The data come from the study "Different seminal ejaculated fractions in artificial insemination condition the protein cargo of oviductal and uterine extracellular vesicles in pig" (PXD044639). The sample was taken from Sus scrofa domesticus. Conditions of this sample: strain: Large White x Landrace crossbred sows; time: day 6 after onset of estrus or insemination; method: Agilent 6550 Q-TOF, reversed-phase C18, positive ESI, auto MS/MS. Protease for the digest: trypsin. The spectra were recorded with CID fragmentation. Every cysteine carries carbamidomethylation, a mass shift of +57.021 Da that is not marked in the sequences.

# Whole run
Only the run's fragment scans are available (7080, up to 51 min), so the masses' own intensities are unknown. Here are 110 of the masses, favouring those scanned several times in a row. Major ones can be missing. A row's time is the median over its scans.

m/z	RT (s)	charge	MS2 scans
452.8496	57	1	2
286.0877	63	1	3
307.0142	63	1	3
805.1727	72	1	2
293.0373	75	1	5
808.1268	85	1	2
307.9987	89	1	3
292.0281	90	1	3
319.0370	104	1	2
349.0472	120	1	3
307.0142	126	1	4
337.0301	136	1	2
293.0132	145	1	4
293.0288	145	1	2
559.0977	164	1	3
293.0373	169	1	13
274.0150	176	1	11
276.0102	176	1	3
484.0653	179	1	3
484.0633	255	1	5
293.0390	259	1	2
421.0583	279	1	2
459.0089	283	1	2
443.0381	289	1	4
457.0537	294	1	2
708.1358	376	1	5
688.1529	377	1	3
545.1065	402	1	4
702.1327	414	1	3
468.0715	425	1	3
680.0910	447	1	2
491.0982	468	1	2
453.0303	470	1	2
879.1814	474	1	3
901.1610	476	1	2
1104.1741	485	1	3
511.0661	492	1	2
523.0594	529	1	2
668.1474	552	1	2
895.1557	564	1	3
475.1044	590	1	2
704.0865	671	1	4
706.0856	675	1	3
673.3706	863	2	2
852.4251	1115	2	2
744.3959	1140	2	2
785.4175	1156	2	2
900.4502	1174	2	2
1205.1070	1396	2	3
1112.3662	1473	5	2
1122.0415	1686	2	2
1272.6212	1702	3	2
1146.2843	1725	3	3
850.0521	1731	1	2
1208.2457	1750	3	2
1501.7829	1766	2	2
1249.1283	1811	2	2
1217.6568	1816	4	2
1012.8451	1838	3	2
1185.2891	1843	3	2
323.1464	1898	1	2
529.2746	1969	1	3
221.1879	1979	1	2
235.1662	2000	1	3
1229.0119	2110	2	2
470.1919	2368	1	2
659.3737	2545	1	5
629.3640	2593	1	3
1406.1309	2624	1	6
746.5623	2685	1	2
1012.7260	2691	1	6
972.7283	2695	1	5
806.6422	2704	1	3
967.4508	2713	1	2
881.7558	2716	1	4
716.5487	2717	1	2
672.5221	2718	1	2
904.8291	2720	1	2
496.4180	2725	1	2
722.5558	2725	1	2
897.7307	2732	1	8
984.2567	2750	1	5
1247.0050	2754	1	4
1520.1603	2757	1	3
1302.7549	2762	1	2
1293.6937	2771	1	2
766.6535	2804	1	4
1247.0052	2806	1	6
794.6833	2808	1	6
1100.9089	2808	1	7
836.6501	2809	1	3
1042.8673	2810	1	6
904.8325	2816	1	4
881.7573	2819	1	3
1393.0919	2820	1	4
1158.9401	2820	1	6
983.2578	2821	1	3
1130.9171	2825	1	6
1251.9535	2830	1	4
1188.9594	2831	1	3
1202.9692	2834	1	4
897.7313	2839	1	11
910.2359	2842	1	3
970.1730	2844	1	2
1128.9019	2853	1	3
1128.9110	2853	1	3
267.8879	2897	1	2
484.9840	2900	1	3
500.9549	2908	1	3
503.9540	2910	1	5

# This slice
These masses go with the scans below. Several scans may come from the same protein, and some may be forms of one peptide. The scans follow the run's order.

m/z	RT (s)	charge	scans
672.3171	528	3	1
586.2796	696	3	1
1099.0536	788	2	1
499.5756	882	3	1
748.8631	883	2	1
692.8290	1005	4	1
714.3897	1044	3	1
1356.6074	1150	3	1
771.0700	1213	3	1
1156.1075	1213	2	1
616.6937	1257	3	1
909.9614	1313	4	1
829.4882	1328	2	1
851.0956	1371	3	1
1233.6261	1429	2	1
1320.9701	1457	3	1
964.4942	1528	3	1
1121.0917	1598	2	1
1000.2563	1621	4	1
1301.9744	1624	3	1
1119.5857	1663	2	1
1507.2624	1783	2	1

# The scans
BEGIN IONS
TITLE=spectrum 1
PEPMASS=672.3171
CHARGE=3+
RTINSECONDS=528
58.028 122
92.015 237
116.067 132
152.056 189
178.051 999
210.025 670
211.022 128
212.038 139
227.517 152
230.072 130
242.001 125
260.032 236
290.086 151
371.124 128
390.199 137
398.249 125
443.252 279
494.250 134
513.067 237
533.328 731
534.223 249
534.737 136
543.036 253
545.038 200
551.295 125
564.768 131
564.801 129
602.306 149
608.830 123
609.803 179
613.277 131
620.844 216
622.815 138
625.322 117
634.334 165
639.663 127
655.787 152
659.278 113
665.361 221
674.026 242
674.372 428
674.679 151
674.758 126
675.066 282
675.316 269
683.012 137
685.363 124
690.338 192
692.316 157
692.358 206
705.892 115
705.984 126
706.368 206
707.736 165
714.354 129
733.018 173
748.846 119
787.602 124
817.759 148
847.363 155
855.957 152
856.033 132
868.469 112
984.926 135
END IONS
Interpretation: no reliable match

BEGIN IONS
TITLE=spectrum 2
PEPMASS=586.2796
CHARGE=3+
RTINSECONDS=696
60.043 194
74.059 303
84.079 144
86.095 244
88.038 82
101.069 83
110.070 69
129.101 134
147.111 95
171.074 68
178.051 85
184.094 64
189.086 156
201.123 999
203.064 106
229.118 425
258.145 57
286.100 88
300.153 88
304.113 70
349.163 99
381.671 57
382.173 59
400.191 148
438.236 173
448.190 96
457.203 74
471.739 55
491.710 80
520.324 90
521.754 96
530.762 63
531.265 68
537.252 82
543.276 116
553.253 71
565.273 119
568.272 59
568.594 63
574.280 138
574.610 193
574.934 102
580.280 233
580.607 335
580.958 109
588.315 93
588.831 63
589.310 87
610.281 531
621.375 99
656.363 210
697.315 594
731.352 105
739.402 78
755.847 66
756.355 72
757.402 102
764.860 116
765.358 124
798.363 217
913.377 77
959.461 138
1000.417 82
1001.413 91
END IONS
Interpretation: DLAKDITSDTSGDYQK - 0.99
Matched peaks: 60.043 [imm. S], 74.059 [y1++], 86.095 [imm. L/I], 88.038 [a1+], 129.101 [y1-H2O+], 147.111 [y1+], 189.086 [int(TS)], 201.123 [a2+], 203.064 [int(SD)], 229.118 [b2+], 258.145 [y2-NH3+], 286.100 [int(TSD-H2O)], 300.153 [b3+], 304.113 [int(TSD)], 349.163 [y6++], 438.236 [y3+], 448.190 [y8-H2O++], 457.203 [y8++], 491.710 [y9-H2O++], 521.754 [b10-H2O++], 530.762 [b10++], 531.265 [b10++ iso1], 543.276 [b5+], 553.253 [y4+], 565.273 [b11-H2O++], 574.280 [b11++], 580.280 [prec-H2O+++], 580.607 [prec-NH3+++], 610.281 [y5+], 656.363 [b6+], 697.315 [y6+], 739.402 [b7-H2O+], 755.847 [y14-H2O++], 756.355 [y14-NH3++], 757.402 [b7+], 764.860 [y14++], 765.358 [y14++ iso1], 798.363 [y7+], 913.377 [y8+], 959.461 [b9+], 1000.417 [y9+], 1001.413 [y9+ iso1]

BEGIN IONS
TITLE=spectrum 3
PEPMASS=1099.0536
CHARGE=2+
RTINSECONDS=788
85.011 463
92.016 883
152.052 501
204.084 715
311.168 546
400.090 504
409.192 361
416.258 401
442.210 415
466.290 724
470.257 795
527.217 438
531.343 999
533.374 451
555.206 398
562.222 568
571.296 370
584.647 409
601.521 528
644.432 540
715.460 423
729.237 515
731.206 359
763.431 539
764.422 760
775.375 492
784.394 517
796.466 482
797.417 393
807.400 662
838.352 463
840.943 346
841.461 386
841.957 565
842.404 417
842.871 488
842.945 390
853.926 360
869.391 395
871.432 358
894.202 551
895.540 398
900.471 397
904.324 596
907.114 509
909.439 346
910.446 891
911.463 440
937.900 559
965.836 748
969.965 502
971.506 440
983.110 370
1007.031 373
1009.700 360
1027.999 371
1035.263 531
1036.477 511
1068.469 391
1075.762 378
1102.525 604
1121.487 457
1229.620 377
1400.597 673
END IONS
Interpretation: unassigned

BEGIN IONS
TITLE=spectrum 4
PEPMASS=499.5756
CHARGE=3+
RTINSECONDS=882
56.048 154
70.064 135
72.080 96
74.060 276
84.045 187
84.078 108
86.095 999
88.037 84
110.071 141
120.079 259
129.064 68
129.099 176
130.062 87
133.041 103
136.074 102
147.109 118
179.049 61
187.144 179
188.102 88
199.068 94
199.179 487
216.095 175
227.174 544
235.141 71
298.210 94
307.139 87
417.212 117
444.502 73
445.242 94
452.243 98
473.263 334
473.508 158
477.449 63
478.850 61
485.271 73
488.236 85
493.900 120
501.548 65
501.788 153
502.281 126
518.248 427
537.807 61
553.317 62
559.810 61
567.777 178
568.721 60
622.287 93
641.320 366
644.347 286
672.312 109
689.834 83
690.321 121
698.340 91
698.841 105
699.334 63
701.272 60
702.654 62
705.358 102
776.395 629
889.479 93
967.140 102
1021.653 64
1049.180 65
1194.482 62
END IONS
Interpretation: TNFVYHLSDLCK - 0.99
Matched peaks: 72.080 [imm. V], 74.060 [y1++], 86.095 [imm. L/I], 88.037 [imm. D], 110.071 [imm. H], 120.079 [imm. F], 136.074 [imm. Y], 188.102 [a2+], 199.068 [b2-NH3+], 216.095 [b2+], 307.139 [y2+], 493.900 [prec-NH3+++], 518.248 [y8++], 567.777 [y9++], 622.287 [y5+], 641.320 [y10++], 689.834 [y11-NH3++], 698.340 [y11++], 698.841 [y11++ iso1]

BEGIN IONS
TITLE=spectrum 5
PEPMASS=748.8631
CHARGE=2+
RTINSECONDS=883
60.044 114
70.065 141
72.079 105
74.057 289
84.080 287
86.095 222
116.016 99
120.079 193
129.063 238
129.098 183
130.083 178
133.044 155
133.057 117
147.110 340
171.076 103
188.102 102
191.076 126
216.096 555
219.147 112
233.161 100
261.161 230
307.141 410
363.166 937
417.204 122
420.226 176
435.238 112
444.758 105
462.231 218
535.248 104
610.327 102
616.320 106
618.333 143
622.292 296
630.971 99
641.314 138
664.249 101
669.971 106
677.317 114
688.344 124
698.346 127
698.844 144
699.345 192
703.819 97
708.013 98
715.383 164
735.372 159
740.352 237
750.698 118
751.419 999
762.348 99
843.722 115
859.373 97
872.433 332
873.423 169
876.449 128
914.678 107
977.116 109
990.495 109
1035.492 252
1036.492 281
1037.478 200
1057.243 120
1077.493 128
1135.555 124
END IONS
The same neutral mass as scan 4, at another charge and at about the same time. Recurring here: that scan's b2+, y2+, y5+, y10++ and y11++.
Interpretation: TNFVYHLSDLCK - 0.99
Matched peaks: 60.044 [imm. S], 72.079 [imm. V], 84.080 [imm. K-NH3], 86.095 [imm. L/I], 120.079 [imm. F], 133.044 [imm. C(cam)], 188.102 [a2+], 216.096 [b2+], 307.141 [y2+], 363.166 [b3+], 420.226 [y3+], 462.231 [b4+], 535.248 [y4+], 622.292 [y5+], 641.314 [y10++], 698.346 [y11++], 698.844 [y11++ iso1], 699.345 [y11++ iso2], 735.372 [y6+], 740.352 [prec-NH3++], 762.348 [b6+], 872.433 [y7+], 1035.492 [y8+], 1036.492 [y8+ iso1], 1077.493 [b9+]

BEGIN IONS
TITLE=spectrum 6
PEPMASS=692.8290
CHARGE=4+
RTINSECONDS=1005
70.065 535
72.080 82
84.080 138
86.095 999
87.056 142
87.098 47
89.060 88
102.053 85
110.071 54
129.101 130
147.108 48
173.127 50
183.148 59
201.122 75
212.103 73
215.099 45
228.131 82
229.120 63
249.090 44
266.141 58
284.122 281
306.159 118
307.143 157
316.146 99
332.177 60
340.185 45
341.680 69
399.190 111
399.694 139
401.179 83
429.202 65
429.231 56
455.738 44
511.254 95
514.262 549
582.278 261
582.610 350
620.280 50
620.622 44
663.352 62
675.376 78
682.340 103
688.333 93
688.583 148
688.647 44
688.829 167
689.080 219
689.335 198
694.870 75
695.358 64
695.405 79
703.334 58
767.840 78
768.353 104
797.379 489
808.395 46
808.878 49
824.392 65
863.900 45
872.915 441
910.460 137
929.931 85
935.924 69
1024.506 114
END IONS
Interpretation: RDELPADLNPLEHDFVEDKEVCK - 0.99
Matched peaks: 70.065 [imm. P], 72.080 [imm. V], 84.080 [imm. K-NH3], 86.095 [imm. L/I], 87.056 [imm. N], 87.098 [imm. L/I iso1], 102.053 [imm. E], 110.071 [imm. H], 129.101 [y1-H2O+], 201.122 [int(DL-CO)], 212.103 [int(NP)], 229.120 [int(DL)], 284.122 [int(PAD)], 306.159 [b5++], 307.143 [y2+], 332.177 [y5++], 340.185 [int(ELP)], 341.680 [b6++], 399.190 [b7++], 401.179 [b3+], 455.738 [b8++], 511.254 [int(PADLN)], 514.262 [b4+], 582.278 [y14+++], 582.610 [y14+++ iso1], 620.280 [y15+++], 663.352 [y5+], 682.340 [b6+], 688.333 [prec-H2O++++], 688.583 [prec-NH3++++], 688.829 [prec-NH3++++ iso1], 689.080 [prec-NH3++++ iso2], 689.335 [prec-NH3++++ iso3], 703.334 [y11++], 767.840 [y12++], 797.379 [b7+], 808.395 [b14++], 824.392 [y13++], 863.900 [y14-H2O++], 872.915 [y14++], 910.460 [b8+], 929.931 [y15++], 1024.506 [b9+]

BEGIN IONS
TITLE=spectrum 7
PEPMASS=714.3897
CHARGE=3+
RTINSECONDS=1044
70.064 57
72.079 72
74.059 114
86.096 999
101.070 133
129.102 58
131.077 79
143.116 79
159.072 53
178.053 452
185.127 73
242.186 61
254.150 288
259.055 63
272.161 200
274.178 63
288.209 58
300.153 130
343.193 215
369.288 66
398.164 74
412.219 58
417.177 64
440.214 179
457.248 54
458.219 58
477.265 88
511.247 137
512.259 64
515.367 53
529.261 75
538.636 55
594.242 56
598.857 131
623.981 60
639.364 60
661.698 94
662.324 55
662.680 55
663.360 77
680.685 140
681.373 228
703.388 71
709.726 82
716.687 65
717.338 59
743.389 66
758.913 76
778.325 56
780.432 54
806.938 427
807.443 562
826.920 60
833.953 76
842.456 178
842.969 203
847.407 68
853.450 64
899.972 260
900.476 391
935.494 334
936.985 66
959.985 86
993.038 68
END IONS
Interpretation: GTIADAPGFDPLRDAEVLRK - 0.90
Matched peaks: 70.064 [imm. P], 72.079 [imm. V], 74.059 [y1++], 86.096 [imm. L/I], 129.102 [y1-H2O+], 185.127 [int(IA)], 254.150 [b3-H2O+], 272.161 [b3+], 300.153 [int(IAD)], 343.193 [b4+], 417.177 [int(PGFD)], 440.214 [b5-H2O+], 458.219 [b5+], 511.247 [b6-H2O+], 515.367 [y4+], 529.261 [b6+], 598.857 [y10++], 806.938 [y14++], 807.443 [y14++ iso1], 833.953 [y15-NH3++], 842.456 [y15++], 899.972 [y16++], 900.476 [y16++ iso1], 935.494 [y17++]

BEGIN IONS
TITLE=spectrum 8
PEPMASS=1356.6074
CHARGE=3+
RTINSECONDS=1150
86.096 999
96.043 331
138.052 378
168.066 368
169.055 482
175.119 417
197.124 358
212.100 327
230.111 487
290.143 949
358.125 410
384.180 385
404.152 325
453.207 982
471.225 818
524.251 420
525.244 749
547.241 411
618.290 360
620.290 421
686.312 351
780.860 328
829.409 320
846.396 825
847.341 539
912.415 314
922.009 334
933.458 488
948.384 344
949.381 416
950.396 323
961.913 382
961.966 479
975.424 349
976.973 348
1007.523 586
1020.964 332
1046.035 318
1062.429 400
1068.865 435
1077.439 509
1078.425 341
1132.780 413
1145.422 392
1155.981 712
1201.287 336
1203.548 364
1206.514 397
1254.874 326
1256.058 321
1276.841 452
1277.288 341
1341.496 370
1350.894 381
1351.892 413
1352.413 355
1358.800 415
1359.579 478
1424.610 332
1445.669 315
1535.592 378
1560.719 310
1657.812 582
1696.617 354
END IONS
Interpretation: KCDLTEVELDNQIVTATQSNLCDDDIETCYAYDR - 0.90
Matched peaks: 86.096 [imm. L/I], 175.119 [y1+], 290.143 [y2+], 404.152 [b3+], 453.207 [y3+], 524.251 [y4+], 618.290 [b5+], 829.409 [b14++], 846.396 [b7+], 847.341 [y6+], 948.384 [y7+], 1077.439 [y8+], 1203.548 [b10+], 1424.610 [y24-NH3++], 1445.669 [b12+], 1535.592 [y12+], 1560.719 [b27++], 1657.812 [b14+]

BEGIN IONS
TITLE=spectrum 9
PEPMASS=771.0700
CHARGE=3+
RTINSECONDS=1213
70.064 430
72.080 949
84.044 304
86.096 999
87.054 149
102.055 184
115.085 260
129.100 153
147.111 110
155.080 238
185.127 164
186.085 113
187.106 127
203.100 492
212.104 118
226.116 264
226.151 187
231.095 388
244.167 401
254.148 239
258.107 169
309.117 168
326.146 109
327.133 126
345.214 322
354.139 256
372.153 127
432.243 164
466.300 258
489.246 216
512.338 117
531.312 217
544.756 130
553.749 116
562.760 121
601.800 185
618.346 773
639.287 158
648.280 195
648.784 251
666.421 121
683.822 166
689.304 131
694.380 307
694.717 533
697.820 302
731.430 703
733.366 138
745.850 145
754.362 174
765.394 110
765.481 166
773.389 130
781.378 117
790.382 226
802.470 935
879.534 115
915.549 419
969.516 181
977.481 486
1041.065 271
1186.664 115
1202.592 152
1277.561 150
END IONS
Interpretation: TEPGVLVSLVNPQPFSGHFSAK - 0.60
Matched peaks: 70.064 [imm. P], 72.080 [imm. V], 84.044 [imm. E-H2O], 86.096 [imm. L/I], 87.054 [imm. N], 102.055 [imm. E], 147.111 [y1+], 203.100 [a2+], 231.095 [b2+], 254.148 [int(PGV)], 466.300 [int(PGVLV)], 489.246 [y9++], 544.756 [y10-NH3++], 601.800 [y11++], 694.380 [y20+++], 694.717 [y20+++ iso1], 733.366 [y7+], 765.394 [prec-NH3+++], 977.481 [y9+], 1041.065 [y20++], 1202.592 [y11+]

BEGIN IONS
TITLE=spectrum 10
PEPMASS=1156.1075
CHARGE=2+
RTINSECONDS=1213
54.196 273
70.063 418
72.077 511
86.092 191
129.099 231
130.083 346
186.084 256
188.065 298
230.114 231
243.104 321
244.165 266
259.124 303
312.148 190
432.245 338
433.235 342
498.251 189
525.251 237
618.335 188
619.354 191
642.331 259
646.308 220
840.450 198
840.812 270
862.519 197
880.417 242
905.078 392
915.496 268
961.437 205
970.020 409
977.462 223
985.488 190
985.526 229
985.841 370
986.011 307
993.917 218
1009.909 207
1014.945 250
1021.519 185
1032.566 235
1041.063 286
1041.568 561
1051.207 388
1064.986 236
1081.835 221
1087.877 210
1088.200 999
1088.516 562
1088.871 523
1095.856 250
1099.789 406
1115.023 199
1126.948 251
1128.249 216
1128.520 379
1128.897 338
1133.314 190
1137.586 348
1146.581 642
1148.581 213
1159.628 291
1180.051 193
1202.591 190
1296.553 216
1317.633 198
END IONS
Interpretation: TEPGVLVSLVNPQPFSGHFSAK - 0.60; M(ox)GAPPGPTFLRAPSPPPPPPASR - 0.15
More than one sequence is compatible with the scan.
Matched peaks for the first candidate: 70.063 [imm. P], 880.417 [y8+], 1032.566 [y20-NH3++], 1041.063 [y20++], 1041.568 [y20++ iso1], 1088.516 [y10-NH3+], 1202.591 [y11+]

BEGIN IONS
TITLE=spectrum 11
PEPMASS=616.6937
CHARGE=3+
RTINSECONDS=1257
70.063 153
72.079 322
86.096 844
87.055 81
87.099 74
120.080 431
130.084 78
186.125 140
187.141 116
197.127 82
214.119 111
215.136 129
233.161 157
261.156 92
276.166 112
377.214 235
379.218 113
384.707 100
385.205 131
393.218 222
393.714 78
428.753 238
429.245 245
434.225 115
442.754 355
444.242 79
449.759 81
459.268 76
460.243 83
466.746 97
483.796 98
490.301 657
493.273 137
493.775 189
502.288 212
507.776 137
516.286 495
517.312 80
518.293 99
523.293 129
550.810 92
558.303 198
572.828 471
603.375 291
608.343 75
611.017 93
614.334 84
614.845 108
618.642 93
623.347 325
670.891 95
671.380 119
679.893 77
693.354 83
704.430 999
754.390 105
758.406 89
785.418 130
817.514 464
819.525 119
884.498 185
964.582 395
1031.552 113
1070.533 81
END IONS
Interpretation: RKGTDLNVFITILTTR - 0.99
Matched peaks: 72.079 [imm. V], 86.096 [imm. L/I], 87.055 [imm. N], 87.099 [imm. L/I iso1], 120.080 [imm. F], 186.125 [int(KG)], 214.119 [int(NV)], 276.166 [y2+], 377.214 [y3+], 384.707 [b7-NH3++], 393.218 [b7++], 442.754 [b8++], 490.301 [y4+], 507.776 [b9-NH3++], 516.286 [b9++], 558.303 [b5+], 572.828 [b10++], 603.375 [y5+], 611.017 [prec-NH3+++], 614.334 [b11-H2O++], 614.845 [b11-NH3++], 623.347 [b11++], 670.891 [b12-H2O++], 671.380 [b6+], 679.893 [b12++], 704.430 [y6+], 785.418 [b7+], 817.514 [y7+], 884.498 [b8+], 964.582 [y8+], 1031.552 [b9+]

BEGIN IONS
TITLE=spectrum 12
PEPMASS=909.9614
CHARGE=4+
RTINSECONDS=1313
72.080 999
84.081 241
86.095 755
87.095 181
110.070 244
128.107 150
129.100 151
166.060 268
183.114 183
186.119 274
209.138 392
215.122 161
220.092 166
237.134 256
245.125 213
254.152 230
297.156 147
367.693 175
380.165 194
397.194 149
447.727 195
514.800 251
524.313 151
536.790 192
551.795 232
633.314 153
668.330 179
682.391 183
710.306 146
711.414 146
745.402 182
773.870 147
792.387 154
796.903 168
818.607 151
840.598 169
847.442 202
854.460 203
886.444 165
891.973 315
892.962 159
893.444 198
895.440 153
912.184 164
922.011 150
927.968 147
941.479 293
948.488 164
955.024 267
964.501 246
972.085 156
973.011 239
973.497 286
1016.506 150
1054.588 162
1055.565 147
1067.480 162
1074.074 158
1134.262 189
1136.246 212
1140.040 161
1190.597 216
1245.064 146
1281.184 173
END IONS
Interpretation: unassigned

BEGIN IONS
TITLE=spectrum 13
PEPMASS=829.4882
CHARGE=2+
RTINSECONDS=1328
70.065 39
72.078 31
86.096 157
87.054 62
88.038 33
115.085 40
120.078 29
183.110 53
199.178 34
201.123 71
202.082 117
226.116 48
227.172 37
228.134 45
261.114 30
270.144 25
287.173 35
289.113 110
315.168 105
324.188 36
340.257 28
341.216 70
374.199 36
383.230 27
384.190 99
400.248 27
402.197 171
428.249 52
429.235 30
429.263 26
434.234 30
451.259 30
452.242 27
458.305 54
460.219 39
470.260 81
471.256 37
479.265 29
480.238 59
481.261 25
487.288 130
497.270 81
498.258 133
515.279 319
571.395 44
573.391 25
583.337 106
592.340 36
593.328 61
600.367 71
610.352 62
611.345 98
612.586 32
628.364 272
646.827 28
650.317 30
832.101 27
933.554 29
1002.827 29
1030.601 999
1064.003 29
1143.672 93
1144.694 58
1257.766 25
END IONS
Interpretation: LSSNLIPQYAIAVLR - 0.99
Matched peaks: 70.065 [imm. P], 72.078 [imm. V], 86.096 [imm. L/I], 87.054 [imm. N], 183.110 [b2-H2O+], 199.178 [int(LI-CO)], 201.123 [b2+], 202.082 [int(SN)], 226.116 [int(PQ)], 227.172 [int(LI)], 228.134 [int(NL)], 270.144 [b3-H2O+], 289.113 [int(SSN)], 315.168 [int(SNL)], 341.216 [int(NLI)], 384.190 [b4-H2O+], 402.197 [b4+], 428.249 [int(SNLI)], 458.305 [y4+], 460.219 [int(PQYA)], 487.288 [a5+], 497.270 [b5-H2O+], 498.258 [b5-NH3+], 515.279 [b5+], 571.395 [y5+], 600.367 [a6+], 610.352 [b6-H2O+], 611.345 [b6-NH3+], 628.364 [b6+], 933.554 [y8+], 1030.601 [y9+], 1143.672 [y10+]

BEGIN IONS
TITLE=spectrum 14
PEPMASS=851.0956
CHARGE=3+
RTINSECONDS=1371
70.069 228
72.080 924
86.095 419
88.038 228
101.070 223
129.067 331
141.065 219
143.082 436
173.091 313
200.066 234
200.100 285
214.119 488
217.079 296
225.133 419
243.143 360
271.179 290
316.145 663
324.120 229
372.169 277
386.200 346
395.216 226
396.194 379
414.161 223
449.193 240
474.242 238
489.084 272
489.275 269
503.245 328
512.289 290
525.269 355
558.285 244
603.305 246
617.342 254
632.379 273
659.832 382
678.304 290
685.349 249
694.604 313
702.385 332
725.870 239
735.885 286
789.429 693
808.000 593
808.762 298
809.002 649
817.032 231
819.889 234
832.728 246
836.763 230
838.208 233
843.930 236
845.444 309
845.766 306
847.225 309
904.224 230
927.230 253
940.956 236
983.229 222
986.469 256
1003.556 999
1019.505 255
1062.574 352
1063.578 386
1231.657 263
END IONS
Interpretation: TDVNKIEEFLEETLTPEKYPR - 0.90
Matched peaks: 72.080 [imm. V], 86.095 [imm. L/I], 88.038 [imm. D], 217.079 [b2+], 316.145 [b3+], 395.216 [y6++], 558.285 [b5+], 659.832 [b11++], 789.429 [y6+], 940.956 [y15++], 986.469 [b17-NH3++], 1003.556 [y8+]

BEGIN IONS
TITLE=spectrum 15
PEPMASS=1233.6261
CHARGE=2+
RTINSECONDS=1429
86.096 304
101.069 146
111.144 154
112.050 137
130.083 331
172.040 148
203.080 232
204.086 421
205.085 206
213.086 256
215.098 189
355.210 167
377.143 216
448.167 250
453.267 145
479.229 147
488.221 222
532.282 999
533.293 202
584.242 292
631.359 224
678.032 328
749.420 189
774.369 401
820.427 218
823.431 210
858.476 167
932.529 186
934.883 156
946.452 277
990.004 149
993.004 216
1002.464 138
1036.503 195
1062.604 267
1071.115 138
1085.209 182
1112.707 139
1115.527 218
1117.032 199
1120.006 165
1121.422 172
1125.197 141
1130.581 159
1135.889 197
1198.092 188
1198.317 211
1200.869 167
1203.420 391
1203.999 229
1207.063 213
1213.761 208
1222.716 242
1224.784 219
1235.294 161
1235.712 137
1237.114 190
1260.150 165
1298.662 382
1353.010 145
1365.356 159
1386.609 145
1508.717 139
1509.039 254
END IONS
Interpretation: unassigned

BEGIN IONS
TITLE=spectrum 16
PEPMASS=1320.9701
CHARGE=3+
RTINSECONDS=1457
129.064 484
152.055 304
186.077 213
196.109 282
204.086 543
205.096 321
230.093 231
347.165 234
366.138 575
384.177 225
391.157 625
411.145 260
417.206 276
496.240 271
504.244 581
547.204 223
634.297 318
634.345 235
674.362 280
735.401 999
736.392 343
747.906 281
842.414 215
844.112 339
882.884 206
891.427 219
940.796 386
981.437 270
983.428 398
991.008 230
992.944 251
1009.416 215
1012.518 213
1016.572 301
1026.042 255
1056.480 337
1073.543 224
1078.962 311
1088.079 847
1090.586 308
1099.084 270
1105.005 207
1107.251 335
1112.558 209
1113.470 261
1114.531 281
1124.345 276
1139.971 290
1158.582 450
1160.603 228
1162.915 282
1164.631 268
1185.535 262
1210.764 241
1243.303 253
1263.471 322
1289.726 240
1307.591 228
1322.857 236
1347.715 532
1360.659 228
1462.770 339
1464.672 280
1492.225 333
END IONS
Interpretation: YLNQDYAELRDQCLEAGALFQDPSFPALPSSLGFK - 0.60
Matched peaks: 674.362 [y13++], 735.401 [y7+], 882.884 [b14-H2O++], 983.428 [b16-NH3++], 1016.572 [y10+], 1307.591 [b22++], 1347.715 [y13+], 1462.770 [y14+], 1464.672 [b25-NH3++]

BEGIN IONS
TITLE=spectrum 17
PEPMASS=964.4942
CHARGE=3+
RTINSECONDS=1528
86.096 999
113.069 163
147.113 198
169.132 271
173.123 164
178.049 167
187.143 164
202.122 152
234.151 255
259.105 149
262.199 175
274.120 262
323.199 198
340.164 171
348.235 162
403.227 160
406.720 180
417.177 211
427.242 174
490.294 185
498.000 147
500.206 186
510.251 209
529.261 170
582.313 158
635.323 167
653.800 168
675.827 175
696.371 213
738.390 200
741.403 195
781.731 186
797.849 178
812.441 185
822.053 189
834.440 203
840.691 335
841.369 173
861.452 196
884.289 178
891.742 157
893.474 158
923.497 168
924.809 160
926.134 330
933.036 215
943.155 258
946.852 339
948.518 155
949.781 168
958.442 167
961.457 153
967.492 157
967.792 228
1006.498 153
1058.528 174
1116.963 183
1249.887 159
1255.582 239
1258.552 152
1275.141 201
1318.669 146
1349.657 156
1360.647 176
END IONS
Interpretation: QLVSEAIAAGIFNDLGSGSNIDLCVISK - 0.60
Matched peaks: 86.096 [imm. L/I], 147.113 [y1+], 323.199 [b3-H2O+], 741.403 [b7+], 812.441 [b8+], 834.440 [y7+], 967.492 [y18-H2O++], 1349.657 [y13+]

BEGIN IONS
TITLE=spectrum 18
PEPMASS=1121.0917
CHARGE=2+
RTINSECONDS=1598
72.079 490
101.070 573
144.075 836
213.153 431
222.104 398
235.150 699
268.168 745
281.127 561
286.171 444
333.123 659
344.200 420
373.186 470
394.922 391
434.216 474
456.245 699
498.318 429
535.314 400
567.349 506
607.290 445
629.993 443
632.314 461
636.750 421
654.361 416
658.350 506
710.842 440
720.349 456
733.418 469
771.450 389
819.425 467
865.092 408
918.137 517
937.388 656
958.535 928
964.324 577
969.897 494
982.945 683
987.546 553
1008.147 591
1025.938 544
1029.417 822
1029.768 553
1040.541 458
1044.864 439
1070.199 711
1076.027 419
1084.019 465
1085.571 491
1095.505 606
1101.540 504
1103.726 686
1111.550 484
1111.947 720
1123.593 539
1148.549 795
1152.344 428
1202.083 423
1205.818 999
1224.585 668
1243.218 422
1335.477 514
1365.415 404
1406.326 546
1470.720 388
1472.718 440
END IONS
Interpretation: ATLVCLISDFYPGAVTVTWK - 0.90
Matched peaks: 72.079 [imm. V], 268.168 [b3-H2O+], 286.171 [b3+], 658.350 [b6+], 733.418 [y6+], 771.450 [b7+], 958.535 [y9+], 1085.571 [y19++], 1470.720 [y13+]

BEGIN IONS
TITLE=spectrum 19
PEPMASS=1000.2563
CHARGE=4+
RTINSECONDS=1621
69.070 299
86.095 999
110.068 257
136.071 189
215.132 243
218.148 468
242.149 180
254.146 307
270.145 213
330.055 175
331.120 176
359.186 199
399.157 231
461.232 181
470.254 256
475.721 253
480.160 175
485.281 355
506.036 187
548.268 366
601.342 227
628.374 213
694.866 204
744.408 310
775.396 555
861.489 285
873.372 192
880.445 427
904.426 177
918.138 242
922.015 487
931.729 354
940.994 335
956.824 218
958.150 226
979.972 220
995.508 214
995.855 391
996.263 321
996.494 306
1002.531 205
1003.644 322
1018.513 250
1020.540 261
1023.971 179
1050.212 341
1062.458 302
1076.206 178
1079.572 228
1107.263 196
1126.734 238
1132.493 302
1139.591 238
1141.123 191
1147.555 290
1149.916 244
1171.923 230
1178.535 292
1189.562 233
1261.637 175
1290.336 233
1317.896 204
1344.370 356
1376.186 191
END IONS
Interpretation: SGLNLYDHLSAMLTN(deam)VLDKRPENAVDIIENISQDAK - 0.35; SGLNLYDHLSAMLTNVLDKRPENAVDIIENISQDAK picked at isotope +1 - 0.30; SGLN(deam)LYDHLSAMLTNVLDKRPENAVDIIENISQDAK - 0.05
Matched peaks for the first candidate: 86.095 [imm. L/I], 218.148 [y2+], 461.232 [y4+], 485.281 [b5+], 548.268 [y5+], 775.396 [y7+], 904.426 [y8+], 956.824 [b26+++], 979.972 [b18++], 995.508 [b9-H2O+], 995.855 [y27+++], 996.494 [b9-NH3+], 1020.540 [y18++], 1171.923 [y31+++]

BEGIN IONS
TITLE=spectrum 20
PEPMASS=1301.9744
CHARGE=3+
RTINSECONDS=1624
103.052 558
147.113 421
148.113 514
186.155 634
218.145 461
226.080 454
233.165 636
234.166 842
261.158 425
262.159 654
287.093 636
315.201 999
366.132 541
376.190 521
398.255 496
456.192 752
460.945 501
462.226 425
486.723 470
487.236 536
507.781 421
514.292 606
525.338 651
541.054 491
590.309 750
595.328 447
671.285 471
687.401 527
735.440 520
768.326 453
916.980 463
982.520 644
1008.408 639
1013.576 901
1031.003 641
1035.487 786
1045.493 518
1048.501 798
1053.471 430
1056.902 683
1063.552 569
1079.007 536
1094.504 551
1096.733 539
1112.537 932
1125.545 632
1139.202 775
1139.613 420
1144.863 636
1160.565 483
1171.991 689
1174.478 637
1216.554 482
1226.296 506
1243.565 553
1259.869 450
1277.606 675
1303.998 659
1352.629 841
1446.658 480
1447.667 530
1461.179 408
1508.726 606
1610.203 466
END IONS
Interpretation: FLDLTDAIEEGTLDAIDHSDFQDTDIPYEVPLPAK - 0.60
Matched peaks: 147.113 [y1+], 233.165 [a2+], 261.158 [b2+], 315.201 [y3+], 376.190 [b3+], 525.338 [y5+], 590.309 [b5+], 735.440 [y7-H2O+], 1013.576 [y9+]

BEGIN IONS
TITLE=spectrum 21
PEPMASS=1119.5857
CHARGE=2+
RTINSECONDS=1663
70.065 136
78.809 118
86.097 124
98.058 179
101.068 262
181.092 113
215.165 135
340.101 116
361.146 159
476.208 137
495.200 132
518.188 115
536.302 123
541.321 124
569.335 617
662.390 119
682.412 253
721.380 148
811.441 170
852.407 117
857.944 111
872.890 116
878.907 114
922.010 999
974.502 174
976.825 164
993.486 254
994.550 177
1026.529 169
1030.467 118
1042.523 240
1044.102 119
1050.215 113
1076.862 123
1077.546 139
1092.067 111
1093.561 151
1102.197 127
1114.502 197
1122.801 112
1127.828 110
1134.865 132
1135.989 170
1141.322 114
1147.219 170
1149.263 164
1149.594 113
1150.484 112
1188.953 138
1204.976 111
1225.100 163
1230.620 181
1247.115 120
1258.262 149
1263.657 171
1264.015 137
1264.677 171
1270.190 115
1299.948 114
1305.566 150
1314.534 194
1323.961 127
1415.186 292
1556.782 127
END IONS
Interpretation: none found

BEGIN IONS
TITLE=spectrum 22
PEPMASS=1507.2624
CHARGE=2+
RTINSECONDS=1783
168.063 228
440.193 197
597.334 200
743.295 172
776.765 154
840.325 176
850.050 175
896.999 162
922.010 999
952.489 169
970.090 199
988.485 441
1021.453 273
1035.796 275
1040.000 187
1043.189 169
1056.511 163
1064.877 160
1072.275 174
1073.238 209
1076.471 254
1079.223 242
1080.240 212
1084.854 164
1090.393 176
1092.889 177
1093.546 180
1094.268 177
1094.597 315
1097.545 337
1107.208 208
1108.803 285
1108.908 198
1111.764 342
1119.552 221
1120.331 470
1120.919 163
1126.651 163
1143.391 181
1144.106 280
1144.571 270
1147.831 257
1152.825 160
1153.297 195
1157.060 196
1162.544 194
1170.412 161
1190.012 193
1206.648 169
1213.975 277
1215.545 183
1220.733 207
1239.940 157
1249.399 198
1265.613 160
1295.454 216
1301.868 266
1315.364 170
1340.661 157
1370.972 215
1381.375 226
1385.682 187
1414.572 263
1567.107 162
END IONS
Interpretation: no peptide assigned

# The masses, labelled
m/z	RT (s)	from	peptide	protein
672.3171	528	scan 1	no label	-
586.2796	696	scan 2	DLAKDITSDTSGDYQK	ANXA1
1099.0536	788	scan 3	no label	-
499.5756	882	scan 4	TNFVYHLSDLCK	JCHAIN
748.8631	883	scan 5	TNFVYHLSDLCK	JCHAIN
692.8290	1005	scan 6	RDELPADLNPLEHDFVEDKEVCK	ALB
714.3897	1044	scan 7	GTIADAPGFDPLRDAEVLRK	Annexin (A0A480XZU6)
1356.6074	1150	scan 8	KCDLTEVELDNQIVTATQSNLCDDDIETCYAYDR	JCHAIN
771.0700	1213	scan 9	TEPGVLVSLVNPQPFSGHFSAK (uncertain)	Leucine--tRNA ligase, cytoplasmic (A0A8D1M3I6), if the peptide is right
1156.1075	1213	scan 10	TEPGVLVSLVNPQPFSGHFSAK (uncertain)	Leucine--tRNA ligase, cytoplasmic (A0A8D1M3I6), if the peptide is right
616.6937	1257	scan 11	RKGTDLNVFITILTTR	ANXA1
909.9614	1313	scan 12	no label	-
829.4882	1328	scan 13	LSSNLIPQYAIAVLR	RSPH4A
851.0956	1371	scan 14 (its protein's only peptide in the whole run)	TDVNKIEEFLEETLTPEKYPR	CLIC5 (rests on one peptide)
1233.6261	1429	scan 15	no label	-
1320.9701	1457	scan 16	YLNQDYAELRDQCLEAGALFQDPSFPALPSSLGFK (uncertain)	Calpain-2 catalytic subunit (A0A8D1V4E1), if the peptide is right
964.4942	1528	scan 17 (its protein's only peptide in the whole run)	QLVSEAIAAGIFNDLGSGSNIDLCVISK (uncertain)	PSMB7, if the peptide is right (rests on one peptide)
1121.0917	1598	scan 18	ATLVCLISDFYPGAVTVTWK	Ig lambda chain C region (P01846)
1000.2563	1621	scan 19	SGLNLYDHLSAMLTN(deam)VLDKRPENAVDIIENISQDAK (only a guess)	RSPH4A, if the peptide is right
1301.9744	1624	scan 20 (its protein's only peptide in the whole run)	FLDLTDAIEEGTLDAIDHSDFQDTDIPYEVPLPAK (uncertain)	Intraflagellar transport protein 172 homolog (A0A8D1XEZ9), if the peptide is right (rests on one peptide)
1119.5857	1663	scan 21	no label	-
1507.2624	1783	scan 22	no label	-

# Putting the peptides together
- Scans 2 and 11: 2 peptides of Annexin A1 (ANXA1, P19619). These scans cover residues 163-178 and 213-228 of its 346 residues.
- Scans 4, 5 and 8: 2 peptides of Joining chain of multimeric IgA and IgM (JCHAIN, A0A8D0VP72). These scans cover residues 110-155 of its 186 residues.